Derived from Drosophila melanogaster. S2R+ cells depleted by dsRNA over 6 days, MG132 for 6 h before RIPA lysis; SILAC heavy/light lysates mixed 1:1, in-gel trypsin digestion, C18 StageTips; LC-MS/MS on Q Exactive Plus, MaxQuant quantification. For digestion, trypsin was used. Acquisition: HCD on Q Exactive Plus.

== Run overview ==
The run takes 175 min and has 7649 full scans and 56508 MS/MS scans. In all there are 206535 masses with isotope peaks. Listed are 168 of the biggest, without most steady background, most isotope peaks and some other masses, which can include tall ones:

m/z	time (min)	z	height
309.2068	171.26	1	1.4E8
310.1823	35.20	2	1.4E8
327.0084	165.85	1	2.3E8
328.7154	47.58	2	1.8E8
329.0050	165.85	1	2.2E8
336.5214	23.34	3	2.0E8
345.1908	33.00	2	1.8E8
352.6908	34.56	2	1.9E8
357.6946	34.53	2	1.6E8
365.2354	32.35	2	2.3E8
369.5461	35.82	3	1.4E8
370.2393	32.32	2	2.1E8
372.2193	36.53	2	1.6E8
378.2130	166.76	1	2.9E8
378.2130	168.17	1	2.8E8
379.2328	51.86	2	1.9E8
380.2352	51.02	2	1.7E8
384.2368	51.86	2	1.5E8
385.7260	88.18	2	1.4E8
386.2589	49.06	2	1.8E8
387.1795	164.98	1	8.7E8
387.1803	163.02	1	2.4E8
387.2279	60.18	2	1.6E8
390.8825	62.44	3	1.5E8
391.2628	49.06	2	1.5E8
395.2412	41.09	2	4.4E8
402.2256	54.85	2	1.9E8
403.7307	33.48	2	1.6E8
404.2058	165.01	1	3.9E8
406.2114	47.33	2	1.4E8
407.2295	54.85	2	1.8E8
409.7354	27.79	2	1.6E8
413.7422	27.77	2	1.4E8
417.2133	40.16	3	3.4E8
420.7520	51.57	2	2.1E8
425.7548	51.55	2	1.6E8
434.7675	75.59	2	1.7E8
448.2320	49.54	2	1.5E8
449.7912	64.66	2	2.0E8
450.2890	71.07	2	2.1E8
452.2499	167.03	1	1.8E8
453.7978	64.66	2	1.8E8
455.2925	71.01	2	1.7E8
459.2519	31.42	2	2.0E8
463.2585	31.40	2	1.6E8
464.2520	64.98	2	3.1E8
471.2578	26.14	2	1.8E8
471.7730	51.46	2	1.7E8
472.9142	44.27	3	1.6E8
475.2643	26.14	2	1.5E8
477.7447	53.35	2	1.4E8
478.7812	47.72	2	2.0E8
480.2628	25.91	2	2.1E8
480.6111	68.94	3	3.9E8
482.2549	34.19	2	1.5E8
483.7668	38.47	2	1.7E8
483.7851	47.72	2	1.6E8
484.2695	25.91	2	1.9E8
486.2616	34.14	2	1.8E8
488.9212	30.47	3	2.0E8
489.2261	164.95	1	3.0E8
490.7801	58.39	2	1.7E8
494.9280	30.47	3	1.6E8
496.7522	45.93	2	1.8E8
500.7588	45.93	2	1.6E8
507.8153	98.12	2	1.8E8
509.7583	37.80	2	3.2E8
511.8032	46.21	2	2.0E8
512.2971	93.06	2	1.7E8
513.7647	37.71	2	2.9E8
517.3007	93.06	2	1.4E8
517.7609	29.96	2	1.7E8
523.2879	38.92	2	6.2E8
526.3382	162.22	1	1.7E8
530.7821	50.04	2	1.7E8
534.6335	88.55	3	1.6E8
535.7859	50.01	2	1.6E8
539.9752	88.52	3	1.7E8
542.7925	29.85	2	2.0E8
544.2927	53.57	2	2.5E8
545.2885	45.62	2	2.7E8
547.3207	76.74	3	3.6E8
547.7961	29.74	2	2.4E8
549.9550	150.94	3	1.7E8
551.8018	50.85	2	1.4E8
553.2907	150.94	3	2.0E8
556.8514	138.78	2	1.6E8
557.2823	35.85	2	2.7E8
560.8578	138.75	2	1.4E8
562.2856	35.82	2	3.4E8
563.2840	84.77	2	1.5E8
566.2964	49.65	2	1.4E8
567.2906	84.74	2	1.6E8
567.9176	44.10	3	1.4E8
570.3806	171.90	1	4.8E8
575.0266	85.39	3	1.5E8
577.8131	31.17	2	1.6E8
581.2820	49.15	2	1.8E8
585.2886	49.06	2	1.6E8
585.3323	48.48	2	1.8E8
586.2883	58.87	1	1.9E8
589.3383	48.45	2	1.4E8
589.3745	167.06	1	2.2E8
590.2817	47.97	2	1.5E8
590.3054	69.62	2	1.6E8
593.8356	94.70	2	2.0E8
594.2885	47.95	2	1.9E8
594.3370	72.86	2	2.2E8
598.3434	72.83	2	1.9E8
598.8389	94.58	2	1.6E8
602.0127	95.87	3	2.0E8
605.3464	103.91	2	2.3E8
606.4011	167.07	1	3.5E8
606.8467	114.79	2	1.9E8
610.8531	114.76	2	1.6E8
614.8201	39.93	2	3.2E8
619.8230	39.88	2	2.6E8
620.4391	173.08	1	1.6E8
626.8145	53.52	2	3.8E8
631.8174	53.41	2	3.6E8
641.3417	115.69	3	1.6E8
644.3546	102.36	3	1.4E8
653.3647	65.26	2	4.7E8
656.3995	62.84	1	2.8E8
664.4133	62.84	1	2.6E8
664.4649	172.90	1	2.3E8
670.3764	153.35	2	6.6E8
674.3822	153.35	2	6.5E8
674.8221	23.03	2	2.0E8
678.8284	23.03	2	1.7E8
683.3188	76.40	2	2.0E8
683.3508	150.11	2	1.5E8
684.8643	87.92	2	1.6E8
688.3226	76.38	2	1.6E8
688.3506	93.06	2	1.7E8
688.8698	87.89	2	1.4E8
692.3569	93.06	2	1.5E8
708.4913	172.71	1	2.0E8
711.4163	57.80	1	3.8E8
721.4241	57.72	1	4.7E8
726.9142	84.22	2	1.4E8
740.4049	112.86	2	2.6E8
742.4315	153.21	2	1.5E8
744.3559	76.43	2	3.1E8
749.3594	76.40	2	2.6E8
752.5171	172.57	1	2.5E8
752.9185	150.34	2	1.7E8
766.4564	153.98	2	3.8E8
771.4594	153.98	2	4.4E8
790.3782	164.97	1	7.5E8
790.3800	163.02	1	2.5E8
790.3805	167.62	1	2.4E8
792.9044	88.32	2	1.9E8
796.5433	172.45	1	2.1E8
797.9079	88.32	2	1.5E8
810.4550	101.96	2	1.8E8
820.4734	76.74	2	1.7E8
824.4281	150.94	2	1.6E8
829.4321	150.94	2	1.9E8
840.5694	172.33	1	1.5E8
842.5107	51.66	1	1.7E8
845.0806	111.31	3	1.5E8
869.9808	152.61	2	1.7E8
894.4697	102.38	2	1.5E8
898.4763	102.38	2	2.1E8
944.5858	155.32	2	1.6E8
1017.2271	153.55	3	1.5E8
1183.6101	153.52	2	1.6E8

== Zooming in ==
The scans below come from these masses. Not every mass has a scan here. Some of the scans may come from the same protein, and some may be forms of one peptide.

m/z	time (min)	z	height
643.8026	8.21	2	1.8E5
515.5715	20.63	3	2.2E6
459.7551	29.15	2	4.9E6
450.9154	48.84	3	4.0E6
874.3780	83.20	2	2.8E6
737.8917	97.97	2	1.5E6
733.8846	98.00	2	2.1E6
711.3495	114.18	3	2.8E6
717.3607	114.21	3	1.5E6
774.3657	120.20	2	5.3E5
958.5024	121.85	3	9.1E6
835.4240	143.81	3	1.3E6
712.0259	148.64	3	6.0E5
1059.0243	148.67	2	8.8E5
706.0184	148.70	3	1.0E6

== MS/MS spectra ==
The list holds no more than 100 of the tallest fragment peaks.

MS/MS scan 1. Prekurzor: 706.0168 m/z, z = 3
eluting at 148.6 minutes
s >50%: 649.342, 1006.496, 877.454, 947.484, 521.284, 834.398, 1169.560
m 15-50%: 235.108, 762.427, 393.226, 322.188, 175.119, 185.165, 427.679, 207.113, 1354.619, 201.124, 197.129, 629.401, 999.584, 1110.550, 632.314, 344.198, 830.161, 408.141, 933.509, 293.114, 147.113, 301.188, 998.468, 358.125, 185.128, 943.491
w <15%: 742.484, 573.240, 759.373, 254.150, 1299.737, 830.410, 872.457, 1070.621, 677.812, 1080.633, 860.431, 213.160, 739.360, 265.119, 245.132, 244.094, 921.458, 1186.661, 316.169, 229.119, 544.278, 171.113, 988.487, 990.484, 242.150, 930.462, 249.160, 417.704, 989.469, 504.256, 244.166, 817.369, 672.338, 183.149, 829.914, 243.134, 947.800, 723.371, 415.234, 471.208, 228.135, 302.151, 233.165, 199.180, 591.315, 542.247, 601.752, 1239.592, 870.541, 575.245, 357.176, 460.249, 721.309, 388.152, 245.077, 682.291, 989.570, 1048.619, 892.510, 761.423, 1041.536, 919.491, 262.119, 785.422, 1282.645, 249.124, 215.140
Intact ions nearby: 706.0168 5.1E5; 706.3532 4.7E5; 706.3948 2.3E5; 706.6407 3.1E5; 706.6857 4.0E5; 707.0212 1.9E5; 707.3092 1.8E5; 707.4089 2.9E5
Assignment: IKADYDQLYEDLQQAFR - 99%
Peak identities: 175.12: y1+, 201.12: internal DL-CO, 229.12: internal DL, 242.15: internal QL, 244.09: internal DQ, 245.08: internal ED, 265.12: internal YE-CO, 293.11: internal YE, 322.19: y2+, 357.18: internal DQL, 393.23: y3+, 408.14: internal YED, 417.70: b7++, 504.26: y4-NH3+, 521.28: y4+, 591.32: b5+, 632.31: y5-NH3+, 649.34: y5+, 677.81: b11++, 762.43: y6+, 817.37: b7-NH3+, 834.40: b7+, 860.43: y7-NH3+, 877.45: y7+, 919.49: a8+, 930.46: b8-NH3+, 947.48: b8+, 988.49: y8-H2O+, 989.47: y8-NH3+, 1006.50: y8+, 1110.55: b9+, 1169.56: y9+, 1239.59: b10+, 1282.65: y10+, 1354.62: b11+

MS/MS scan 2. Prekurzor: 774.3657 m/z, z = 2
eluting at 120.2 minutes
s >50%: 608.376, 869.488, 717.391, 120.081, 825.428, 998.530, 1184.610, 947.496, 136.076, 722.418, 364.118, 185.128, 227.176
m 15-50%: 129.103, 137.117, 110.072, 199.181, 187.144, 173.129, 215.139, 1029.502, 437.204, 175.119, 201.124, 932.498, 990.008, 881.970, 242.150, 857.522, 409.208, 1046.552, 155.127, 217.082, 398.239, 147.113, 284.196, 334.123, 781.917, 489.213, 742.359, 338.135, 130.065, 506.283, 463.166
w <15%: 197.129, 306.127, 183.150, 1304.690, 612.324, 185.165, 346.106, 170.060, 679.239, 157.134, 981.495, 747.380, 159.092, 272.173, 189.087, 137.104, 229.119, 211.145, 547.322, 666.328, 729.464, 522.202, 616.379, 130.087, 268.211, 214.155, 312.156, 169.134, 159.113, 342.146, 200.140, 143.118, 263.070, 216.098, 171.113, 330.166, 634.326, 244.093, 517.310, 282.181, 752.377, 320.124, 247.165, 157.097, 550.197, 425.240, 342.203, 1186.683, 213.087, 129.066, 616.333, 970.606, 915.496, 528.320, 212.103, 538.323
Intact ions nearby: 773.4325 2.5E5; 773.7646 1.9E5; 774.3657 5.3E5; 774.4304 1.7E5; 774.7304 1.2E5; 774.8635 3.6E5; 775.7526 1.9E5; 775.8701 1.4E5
Assignment: SEM[Oxidation]WEFNPLNVR[Label:13C(6)15N(4)] - 99%
Peak identities: 120.08: immonium F, 159.09: immonium W, 185.13: y1+, 189.09: a2+, 217.08: b2+, 284.20: y2+, 346.11: b3-H2O+, 364.12: b3+, 398.24: y3+, 463.17: internal EM[Oxidation]W, 522.20: a4+, 550.20: b4+, 608.38: y5+, 634.33: y10-CH4SO++, 666.33: y10++, 679.24: b5+, 722.42: y6+, 869.49: y7+, 998.53: y8+, 1184.61: y9+

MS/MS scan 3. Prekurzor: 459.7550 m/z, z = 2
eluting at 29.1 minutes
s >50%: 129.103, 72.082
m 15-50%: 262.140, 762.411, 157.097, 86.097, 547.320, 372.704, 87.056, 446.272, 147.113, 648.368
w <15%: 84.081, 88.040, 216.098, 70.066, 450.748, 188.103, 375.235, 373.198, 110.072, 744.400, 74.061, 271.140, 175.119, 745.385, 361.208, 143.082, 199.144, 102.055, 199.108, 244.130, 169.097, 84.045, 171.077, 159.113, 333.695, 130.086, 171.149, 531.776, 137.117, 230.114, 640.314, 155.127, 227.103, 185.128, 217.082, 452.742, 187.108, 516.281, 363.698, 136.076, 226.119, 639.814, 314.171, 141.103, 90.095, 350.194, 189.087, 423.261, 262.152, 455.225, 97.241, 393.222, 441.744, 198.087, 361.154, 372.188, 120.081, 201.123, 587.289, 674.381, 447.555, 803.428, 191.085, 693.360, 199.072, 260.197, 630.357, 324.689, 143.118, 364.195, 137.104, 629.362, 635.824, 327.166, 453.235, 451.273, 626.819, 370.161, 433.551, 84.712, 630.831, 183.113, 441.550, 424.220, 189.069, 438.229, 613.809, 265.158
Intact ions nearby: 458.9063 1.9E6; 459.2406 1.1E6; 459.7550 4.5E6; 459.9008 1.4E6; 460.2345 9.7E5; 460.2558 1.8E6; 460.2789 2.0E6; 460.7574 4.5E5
Assignment: GVNTTALSR - 99%
Peak identities: 72.08: immonium V, 74.06: immonium T, 86.10: immonium L/I, 87.06: immonium N, 129.10: a2+, 157.10: b2+, 175.12: y1+, 183.11: internal LS-H2O, 185.13: internal AL, 188.10: internal NT-CO, 198.09: internal NT-H2O, 201.12: internal LS, 216.10: internal NT, 262.15: y2+, 265.16: y5-H2O++, 271.14: b3+, 324.69: y6++, 372.19: b4+, 372.70: y7-H2O++, 373.20: y7-NH3++, 375.24: y3+, 446.27: y4+, 450.75: precursor-H2O++, 455.23: b5-H2O+, 547.32: y5+, 630.36: y6-H2O+, 648.37: y6+, 745.39: y7-NH3+, 762.41: y7+

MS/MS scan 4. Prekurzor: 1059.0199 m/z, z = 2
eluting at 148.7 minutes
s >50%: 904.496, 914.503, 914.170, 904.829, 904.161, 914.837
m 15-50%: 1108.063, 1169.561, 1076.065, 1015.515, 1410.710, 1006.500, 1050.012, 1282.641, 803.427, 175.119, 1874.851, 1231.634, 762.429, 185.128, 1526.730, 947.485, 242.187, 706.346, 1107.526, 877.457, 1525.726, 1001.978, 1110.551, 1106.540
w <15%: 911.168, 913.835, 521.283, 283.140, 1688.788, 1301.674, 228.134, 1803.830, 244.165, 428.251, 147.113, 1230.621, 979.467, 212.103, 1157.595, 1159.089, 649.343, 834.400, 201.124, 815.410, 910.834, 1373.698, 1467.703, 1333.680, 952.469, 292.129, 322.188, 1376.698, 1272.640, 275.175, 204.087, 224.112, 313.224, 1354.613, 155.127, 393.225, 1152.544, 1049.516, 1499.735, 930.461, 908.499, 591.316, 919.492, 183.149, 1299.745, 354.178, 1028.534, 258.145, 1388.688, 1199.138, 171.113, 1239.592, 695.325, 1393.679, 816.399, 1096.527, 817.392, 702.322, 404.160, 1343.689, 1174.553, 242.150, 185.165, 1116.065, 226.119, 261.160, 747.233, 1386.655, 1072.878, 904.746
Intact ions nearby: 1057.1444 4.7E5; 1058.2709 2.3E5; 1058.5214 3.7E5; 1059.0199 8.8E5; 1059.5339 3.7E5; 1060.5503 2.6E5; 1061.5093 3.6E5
Assignment: IKADYDQLYEDLQQAFR with an M+1 precursor - 90%
Peak identities: 175.12: y1+, 242.19: b2+, 313.22: b3+, 322.19: y2+, 393.23: y3+, 428.25: b4+, 521.28: y4+, 591.32: b5+, 649.34: y5+, 706.35: b6+, 762.43: y6+, 816.40: b7-H2O+, 834.40: b7+, 877.46: y7+, 919.49: a8+, 930.46: b8-NH3+, 947.49: b8+, 1001.98: y16++, 1006.50: y8+, 1049.52: precursor-H2O++, 1050.01: precursor-NH3++, 1110.55: b9+, 1152.54: y9-NH3+, 1169.56: y9+, 1239.59: b10+, 1282.64: y10+, 1354.61: b11+, 1393.68: y11-NH3+, 1410.71: y11+, 1467.70: b12+, 1525.73: y12+, 1526.73: y12+ M+1, 1688.79: y13+, 1803.83: y14+, 1874.85: y15+

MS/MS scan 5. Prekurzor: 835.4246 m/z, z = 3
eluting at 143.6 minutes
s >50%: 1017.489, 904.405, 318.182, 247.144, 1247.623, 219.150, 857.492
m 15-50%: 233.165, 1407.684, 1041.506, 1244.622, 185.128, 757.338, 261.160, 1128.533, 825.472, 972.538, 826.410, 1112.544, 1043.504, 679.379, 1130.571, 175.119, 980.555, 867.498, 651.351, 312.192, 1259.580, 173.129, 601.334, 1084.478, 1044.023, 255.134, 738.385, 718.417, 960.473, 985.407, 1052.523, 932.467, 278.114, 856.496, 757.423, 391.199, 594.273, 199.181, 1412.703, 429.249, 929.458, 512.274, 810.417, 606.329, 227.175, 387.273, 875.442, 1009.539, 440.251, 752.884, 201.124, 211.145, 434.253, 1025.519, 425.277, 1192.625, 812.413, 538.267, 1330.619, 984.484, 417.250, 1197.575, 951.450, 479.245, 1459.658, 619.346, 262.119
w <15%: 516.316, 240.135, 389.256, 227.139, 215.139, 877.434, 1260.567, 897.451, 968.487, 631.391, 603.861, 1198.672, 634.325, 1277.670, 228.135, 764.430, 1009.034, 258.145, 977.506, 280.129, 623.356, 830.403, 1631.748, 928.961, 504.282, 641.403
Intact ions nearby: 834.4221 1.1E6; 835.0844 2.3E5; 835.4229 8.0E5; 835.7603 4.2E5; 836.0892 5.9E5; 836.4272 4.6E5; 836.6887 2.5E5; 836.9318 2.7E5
Assignment: VYAVSGPVVTAEAMSGSAM[Oxidation]YELVR with an M+1 precursor - 90%
Peak identities: 175.12: y1+, 387.27: y3+, 516.32: y4+, 679.38: y5+, 757.34: y14-NH3++, 826.41: y6+, 897.45: y7+, 977.51: y9-CH4SO+, 984.48: y8+, 1041.51: y9+, 1112.54: y22-NH3++, 1128.53: y10+, 1259.58: y11+, 1330.62: y12+, 1459.66: y13+, 1631.75: y15+

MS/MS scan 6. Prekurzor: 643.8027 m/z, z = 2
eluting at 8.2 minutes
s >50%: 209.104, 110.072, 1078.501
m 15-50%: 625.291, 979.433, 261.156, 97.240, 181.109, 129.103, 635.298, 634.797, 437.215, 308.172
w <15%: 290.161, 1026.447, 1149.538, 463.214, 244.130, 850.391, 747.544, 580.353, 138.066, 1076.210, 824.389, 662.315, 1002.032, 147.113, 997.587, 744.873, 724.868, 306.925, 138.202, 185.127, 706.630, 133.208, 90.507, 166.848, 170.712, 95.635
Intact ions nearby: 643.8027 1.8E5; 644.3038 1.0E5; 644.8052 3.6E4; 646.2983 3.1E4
Assignment: HAVESTAQSDNK - 99%
Peak identities: 110.07: immonium H, 129.10: y1-H2O+, 147.11: y1+, 181.11: a2+, 209.10: b2+, 244.13: y2-NH3+, 261.16: y2+, 290.16: b3-H2O+, 308.17: b3+, 437.22: b4+, 463.21: y4+, 625.29: b6+, 634.80: precursor-H2O++, 635.30: precursor-H2O++ M+1, 662.32: y6+, 824.39: b8+, 850.39: y8+, 979.43: y9+, 1026.45: b10+, 1078.50: y10+, 1149.54: y11+

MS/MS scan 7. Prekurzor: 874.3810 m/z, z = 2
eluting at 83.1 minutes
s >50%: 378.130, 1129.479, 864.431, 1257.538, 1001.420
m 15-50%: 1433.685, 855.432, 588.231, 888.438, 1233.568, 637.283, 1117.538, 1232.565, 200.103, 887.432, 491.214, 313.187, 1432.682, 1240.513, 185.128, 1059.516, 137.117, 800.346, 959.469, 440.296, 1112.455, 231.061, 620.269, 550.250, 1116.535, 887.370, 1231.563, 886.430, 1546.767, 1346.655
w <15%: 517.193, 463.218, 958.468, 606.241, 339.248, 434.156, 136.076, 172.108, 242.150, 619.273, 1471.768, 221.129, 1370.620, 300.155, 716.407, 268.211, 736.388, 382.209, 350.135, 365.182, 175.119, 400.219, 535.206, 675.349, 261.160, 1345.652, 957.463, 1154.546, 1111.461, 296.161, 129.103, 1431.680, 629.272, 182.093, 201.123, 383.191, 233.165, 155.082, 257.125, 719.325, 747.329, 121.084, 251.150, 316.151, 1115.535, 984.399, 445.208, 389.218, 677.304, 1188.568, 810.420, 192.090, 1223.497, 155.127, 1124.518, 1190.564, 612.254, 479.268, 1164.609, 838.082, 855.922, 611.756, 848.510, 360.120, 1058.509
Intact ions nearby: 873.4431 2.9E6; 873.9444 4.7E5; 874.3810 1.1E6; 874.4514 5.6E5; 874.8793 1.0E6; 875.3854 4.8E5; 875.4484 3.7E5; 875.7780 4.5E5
Assignment: DDFLQQNSYSPYDR - 99%
Peak identities: 136.08: immonium Y, 175.12: y1+, 231.06: b2+, 350.14: a3+, 360.12: b3-H2O+, 378.13: b3+, 389.22: internal FLQ, 463.22: a4+, 491.21: b4+, 550.25: y4+, 619.27: b5+, 620.27: y5-NH3+, 629.27: y10++, 637.28: y5+, 677.30: y11-NH3++, 747.33: b6+, 800.35: y6+, 887.37: y7+, 984.40: y8-NH3+, 1001.42: y8+, 1111.46: b9+, 1112.46: y9-NH3+, 1129.48: y9+, 1240.51: y10-NH3+, 1257.54: y10+, 1370.62: y11+

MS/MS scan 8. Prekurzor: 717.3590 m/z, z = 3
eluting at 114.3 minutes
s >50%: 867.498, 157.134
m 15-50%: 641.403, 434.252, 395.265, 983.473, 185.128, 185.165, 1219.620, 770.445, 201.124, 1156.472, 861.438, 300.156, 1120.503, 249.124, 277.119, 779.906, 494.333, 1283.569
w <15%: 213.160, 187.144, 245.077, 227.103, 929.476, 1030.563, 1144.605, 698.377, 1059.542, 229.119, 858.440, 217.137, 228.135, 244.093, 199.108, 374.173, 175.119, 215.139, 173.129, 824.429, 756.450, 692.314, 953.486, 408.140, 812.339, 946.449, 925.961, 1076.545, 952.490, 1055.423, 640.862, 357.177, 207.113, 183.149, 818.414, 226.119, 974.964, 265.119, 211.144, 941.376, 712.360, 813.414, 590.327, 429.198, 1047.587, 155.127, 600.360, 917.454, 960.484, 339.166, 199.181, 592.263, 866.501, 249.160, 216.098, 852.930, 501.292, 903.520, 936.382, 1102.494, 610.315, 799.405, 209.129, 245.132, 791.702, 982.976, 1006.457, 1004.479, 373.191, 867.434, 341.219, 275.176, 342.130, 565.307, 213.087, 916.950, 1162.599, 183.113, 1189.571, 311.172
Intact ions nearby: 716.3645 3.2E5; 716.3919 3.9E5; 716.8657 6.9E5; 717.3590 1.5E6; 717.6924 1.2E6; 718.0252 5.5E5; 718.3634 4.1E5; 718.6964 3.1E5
Assignment: ALDEYYDK[Label:13C(6)15N(2)]NYPEFVPLR[Label:13C(6)15N(4)] - 99%
Peak identities: 157.13: a2+, 183.15: internal PL-CO, 185.13: b2+, 199.11: internal PE-CO, 201.12: internal LD-CO, 211.14: internal PL, 227.10: internal PE, 229.12: internal LD, 245.08: internal DE, 249.12: internal EF-CO, 277.12: internal EF, 300.16: b3+, 374.17: internal PEF, 395.27: y3+, 408.14: internal DEY, 429.20: b4+, 434.25: y7++, 494.33: y4+, 592.26: b5+, 640.86: y10++, 641.40: y5+, 698.38: y11++, 770.45: y6+, 779.91: y12++, 852.93: y13-NH3++, 861.44: y13++, 867.50: y7+, 916.95: y14-H2O++, 917.45: y14-NH3++, 925.96: y14++, 974.96: b16-NH3++, 983.47: b16++, 1006.46: b8+, 1030.56: y8+, 1102.49: b9-H2O+, 1120.50: b9+, 1144.61: y9+, 1283.57: b10+

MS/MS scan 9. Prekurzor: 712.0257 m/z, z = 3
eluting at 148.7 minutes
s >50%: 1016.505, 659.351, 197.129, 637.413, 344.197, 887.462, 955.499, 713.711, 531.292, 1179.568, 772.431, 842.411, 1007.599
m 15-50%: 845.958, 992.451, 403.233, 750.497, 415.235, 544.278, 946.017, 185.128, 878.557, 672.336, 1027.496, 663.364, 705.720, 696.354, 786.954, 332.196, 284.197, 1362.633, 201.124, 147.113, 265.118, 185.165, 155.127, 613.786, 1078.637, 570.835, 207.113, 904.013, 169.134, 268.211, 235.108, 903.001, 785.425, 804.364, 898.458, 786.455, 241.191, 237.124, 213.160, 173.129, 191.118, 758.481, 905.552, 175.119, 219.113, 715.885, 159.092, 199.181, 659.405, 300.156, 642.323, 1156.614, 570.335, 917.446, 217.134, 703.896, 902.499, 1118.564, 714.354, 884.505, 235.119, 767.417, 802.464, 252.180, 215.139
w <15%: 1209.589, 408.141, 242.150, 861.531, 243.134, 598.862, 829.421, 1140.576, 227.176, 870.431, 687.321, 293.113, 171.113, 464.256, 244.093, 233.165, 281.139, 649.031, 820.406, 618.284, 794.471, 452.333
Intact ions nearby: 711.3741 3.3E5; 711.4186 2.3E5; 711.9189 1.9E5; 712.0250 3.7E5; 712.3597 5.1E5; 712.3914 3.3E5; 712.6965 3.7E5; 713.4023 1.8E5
Assignment: IK[Label:13C(6)15N(2)]ADYDQLYEDLQQAFR[Label:13C(6)15N(4)] - 99%
Peak identities: 185.13: y1+, 332.20: y2+, 403.23: y3+, 408.14: internal YED, 531.29: y4+, 642.32: y5-NH3+, 659.35: y5+, 714.35: b6+, 772.43: y6+, 842.41: b7+, 870.43: y7-NH3+, 887.46: y7+, 955.50: b8+, 1016.51: y8+, 1118.56: b9+, 1179.57: y9+, 1362.63: b11+

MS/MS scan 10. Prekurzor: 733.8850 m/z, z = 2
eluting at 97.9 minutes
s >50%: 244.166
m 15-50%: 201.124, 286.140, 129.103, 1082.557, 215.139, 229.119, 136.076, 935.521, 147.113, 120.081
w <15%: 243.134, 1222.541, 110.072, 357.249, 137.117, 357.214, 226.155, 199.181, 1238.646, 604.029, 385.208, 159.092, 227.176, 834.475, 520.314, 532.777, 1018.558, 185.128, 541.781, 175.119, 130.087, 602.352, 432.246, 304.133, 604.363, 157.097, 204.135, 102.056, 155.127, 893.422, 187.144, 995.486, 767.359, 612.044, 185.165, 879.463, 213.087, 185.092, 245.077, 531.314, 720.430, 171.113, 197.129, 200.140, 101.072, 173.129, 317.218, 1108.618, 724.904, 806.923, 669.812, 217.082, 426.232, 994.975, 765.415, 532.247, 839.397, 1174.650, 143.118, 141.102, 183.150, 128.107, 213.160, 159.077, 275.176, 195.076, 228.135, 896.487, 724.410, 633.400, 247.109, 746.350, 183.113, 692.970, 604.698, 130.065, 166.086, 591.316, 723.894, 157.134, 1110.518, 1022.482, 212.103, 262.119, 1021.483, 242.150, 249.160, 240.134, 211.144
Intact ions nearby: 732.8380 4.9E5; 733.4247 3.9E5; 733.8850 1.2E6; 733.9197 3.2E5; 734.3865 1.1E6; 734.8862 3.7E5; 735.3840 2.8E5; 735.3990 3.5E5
Assignment: DIGVM[Oxidation]TNSIYIPK - 99%
Peak identities: 129.10: y1-H2O+, 130.09: y1-NH3+, 136.08: immonium Y, 143.12: internal IG-CO, 147.11: y1+, 157.10: internal GV, 171.11: internal IG, 183.15: internal IP-CO, 201.12: a2+, 211.14: internal IP, 226.16: y2-H2O+, 229.12: b2+, 244.17: y2+, 286.14: b3+, 304.13: internal GVM[Oxidation], 357.21: a4+, 357.25: y3+, 385.21: b4+, 520.31: y4+, 532.25: b5+, 532.78: y9-H2O++, 541.78: y9++, 591.32: y10++, 633.40: y5+, 720.43: y6+, 834.48: y7+, 935.52: y8+, 1018.56: y9-CH4SO+, 1082.56: y9+, 1110.52: b10+, 1174.65: y11-CH4SO+, 1238.65: y11+

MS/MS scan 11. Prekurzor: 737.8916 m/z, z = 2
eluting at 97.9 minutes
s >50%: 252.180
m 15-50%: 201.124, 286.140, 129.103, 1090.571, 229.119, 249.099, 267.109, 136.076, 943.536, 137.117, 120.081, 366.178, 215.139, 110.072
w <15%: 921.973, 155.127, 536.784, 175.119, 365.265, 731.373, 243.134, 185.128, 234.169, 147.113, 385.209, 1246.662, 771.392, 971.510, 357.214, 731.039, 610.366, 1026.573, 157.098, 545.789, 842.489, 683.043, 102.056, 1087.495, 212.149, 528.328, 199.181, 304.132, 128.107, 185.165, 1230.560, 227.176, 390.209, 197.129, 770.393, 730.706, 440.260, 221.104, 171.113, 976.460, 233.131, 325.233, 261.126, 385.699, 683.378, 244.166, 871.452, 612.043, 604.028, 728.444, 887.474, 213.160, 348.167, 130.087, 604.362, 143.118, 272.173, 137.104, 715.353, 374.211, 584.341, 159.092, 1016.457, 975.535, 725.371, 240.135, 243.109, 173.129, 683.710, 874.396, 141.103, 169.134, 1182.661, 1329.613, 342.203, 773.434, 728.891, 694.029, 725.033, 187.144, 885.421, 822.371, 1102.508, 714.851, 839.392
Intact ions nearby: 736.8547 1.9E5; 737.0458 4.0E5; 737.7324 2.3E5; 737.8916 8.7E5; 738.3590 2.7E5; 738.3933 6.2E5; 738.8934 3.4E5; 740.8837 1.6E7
Relative to scan 10, this peptide measures about 8.01 Da heavier. Shared peaks include that scan's b2+, b3+ and b4+. Moved by the same mass: that scan's y1+ to 155.13, y2+ to 252.18, y3+ to 365.27, y4+ to 528.33, y6+ to 728.44.
Assignment: DIGVM[Oxidation]TNSIYIPK[Label:13C(6)15N(2)] - 99%
Peak identities: 136.08: immonium Y, 137.12: y1-H2O+, 155.13: y1+, 201.12: a2+, 229.12: b2+, 234.17: y2-H2O+, 252.18: y2+, 286.14: b3+, 304.13: internal GVM[Oxidation], 357.21: a4+, 365.27: y3+, 374.21: internal YIP, 385.21: b4+, 528.33: y4+, 536.78: y9-H2O++, 545.79: y9++, 728.44: y6+, 728.89: precursor-H2O++, 842.49: y7+, 943.54: y8+, 1026.57: y9-CH4SO+, 1090.57: y9+, 1182.66: y11-CH4SO+, 1246.66: y11+

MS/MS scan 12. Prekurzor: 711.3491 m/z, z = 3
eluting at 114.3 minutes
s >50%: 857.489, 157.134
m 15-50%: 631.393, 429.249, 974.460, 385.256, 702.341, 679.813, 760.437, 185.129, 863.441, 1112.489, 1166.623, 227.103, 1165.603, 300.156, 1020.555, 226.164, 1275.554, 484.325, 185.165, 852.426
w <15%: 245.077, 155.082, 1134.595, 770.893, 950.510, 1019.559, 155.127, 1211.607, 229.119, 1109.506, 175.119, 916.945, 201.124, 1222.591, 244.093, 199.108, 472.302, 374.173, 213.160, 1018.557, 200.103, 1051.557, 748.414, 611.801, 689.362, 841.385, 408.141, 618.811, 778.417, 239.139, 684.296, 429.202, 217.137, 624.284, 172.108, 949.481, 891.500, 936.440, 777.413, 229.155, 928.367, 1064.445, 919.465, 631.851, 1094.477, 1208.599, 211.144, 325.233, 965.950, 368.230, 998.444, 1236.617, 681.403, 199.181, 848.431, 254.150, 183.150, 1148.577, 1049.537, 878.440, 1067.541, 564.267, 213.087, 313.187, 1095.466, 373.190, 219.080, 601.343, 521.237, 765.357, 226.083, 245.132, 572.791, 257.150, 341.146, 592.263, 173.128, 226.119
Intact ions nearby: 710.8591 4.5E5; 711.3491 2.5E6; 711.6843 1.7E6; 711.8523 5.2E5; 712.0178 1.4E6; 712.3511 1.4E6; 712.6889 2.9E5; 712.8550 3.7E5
Against scan 8, this peptide measures about 18.03 Da lighter. Recurring here: scan 8's b2+, b3+, b4+ and b5+. Moved by the same mass, divided by the ion's charge: scan 8's y10++ to 631.85, y11++ to 689.36, y12++ to 770.89, y13++ to 852.43, y14++ to 916.95.
Assignment: ALDEYYDKNYPEFVPLR - 99%
Peak identities: 157.13: a2+, 175.12: y1+, 183.15: internal PL-CO, 185.13: b2+, 199.11: internal PE-CO, 201.12: internal LD-CO, 211.14: internal PL, 227.10: internal PE, 229.12: internal LD, 245.08: internal DE, 300.16: b3+, 368.23: y3-NH3+, 374.17: internal PEF, 385.26: y3+, 408.14: internal DEY, 429.20: b4+, 429.25: y7++, 484.33: y4+, 521.24: internal YDKN, 564.27: a5+, 592.26: b5+, 631.39: y5+, 631.85: y10++, 689.36: y11++, 760.44: y6+, 770.89: y12++, 852.43: y13++, 857.49: y7+, 916.95: y14++, 965.95: y15-NH3++, 974.46: y15++, 998.44: b8+, 1020.56: y8+, 1094.48: b9-H2O+, 1095.47: b9-NH3+, 1112.49: b9+, 1134.60: y9+, 1275.55: b10+

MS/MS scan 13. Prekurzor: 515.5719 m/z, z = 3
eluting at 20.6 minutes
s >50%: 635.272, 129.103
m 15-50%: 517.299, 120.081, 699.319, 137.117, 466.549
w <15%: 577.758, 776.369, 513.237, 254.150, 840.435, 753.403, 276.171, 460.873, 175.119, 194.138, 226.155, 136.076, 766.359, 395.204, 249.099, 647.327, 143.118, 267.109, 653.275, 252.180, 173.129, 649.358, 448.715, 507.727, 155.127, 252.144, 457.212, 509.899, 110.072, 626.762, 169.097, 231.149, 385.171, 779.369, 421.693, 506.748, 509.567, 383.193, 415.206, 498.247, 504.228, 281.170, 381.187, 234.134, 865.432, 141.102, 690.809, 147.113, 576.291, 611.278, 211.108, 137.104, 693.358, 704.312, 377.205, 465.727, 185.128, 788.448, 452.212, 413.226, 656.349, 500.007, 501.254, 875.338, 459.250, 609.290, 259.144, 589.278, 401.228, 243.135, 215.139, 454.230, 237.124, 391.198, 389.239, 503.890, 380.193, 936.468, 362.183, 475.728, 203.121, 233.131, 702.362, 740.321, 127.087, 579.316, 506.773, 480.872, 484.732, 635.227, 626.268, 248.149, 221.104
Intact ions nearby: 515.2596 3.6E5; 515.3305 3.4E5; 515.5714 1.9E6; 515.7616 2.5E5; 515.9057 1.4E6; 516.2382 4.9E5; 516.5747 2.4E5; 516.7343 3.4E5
Assignment: FKDEERESEYGR - 99%
Peak identities: 120.08: immonium F, 136.08: immonium Y, 175.12: y1+, 259.14: b2-NH3+, 276.17: b2+, 391.20: b3+, 395.20: y3+, 448.72: y7++, 466.55: y11+++, 504.23: y8-H2O++, 509.57: precursor-H2O+++, 509.90: precursor-NH3+++, 513.24: y8++, 577.76: y9++, 611.28: y5+, 626.27: y10-H2O++, 626.76: y10-NH3++, 635.27: y10++, 690.81: y11-NH3++, 699.32: y11++, 740.32: y6+

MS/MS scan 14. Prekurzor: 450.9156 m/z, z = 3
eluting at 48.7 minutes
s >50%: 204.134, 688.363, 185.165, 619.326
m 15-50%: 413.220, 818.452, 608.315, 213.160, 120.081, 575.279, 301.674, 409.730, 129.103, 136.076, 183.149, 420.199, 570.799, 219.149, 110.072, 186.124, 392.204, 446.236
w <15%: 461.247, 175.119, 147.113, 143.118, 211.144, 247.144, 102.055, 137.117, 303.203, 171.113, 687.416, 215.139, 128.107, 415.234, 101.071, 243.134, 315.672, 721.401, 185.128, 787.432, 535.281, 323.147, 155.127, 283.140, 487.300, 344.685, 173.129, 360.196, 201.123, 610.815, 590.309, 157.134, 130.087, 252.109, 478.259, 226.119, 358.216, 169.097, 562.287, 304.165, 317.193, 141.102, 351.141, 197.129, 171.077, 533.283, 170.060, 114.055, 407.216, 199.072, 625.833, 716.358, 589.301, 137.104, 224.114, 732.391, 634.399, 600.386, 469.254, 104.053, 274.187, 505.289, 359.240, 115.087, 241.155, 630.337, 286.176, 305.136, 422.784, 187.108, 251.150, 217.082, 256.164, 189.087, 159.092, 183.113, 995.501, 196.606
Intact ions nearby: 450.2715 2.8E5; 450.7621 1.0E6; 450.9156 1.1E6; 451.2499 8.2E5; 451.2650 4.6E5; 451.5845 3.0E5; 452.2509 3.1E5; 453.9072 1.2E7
Assignment: LPANHPLFTGQR - 99%
Peak identities: 101.07: immonium Q, 110.07: immonium H, 120.08: immonium F, 175.12: y1+, 183.15: a2+, 211.14: b2+, 283.14: internal PAN, 315.67: b6++, 323.15: internal ANH, 358.22: internal PLF, 360.20: y3+, 409.73: y7++, 413.22: y11+++, 420.20: internal PANH, 461.25: y4+, 469.25: y8-H2O++, 478.26: y8++, 505.29: a5+, 533.28: b5+, 535.28: y9++, 562.29: y10-NH3++, 570.80: y10++, 590.31: y5-H2O+, 608.32: y5+, 610.82: y11-NH3++, 619.33: y11++, 630.34: b6+, 721.40: y6+, 818.45: y7+

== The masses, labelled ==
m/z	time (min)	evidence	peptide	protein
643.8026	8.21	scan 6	HAVESTAQSDNK	Vha68-1
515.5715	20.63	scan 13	FKDEERESEYGR	Vha68-1
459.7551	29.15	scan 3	GVNTTALSR	Vha68-1
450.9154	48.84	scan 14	LPANHPLFTGQR	Vha68-1
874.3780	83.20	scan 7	DDFLQQNSYSPYDR	Vha68-1
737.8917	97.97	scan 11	DIGVM[Oxidation]TNSIYIPK[Label:13C(6)15N(2)]	Vha68-1
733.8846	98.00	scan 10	DIGVM[Oxidation]TNSIYIPK	Vha68-1
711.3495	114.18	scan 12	ALDEYYDKNYPEFVPLR	Vha68-1
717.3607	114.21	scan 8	ALDEYYDK[Label:13C(6)15N(2)]NYPEFVPLR[Label:13C(6)15N(4)]	Vha68-1
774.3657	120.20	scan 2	SEM[Oxidation]WEFNPLNVR[Label:13C(6)15N(4)]	Vha68-1
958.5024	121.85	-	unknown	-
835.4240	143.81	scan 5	VYAVSGPVVTAEAMSGSAM[Oxidation]YELVR with an M+1 precursor	Vha68-1
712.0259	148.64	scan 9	IK[Label:13C(6)15N(2)]ADYDQLYEDLQQAFR[Label:13C(6)15N(4)]	Vha68-1
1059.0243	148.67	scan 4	IKADYDQLYEDLQQAFR with an M+1 precursor	Vha68-1
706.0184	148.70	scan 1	IKADYDQLYEDLQQAFR	Vha68-1

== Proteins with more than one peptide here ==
- Scans 1, 2, 3, 4, 5, 6, 7, 8, 9, 10, 11, 12, 13 and 14: 10 peptides of V-type proton ATPase catalytic subunit A isoform 1 (Vha68-1, P48602). These scans cover residues 7-42, 106-139, 218-229, 457-473, 514-527, 550-561 and 594-610 of its 614 residues.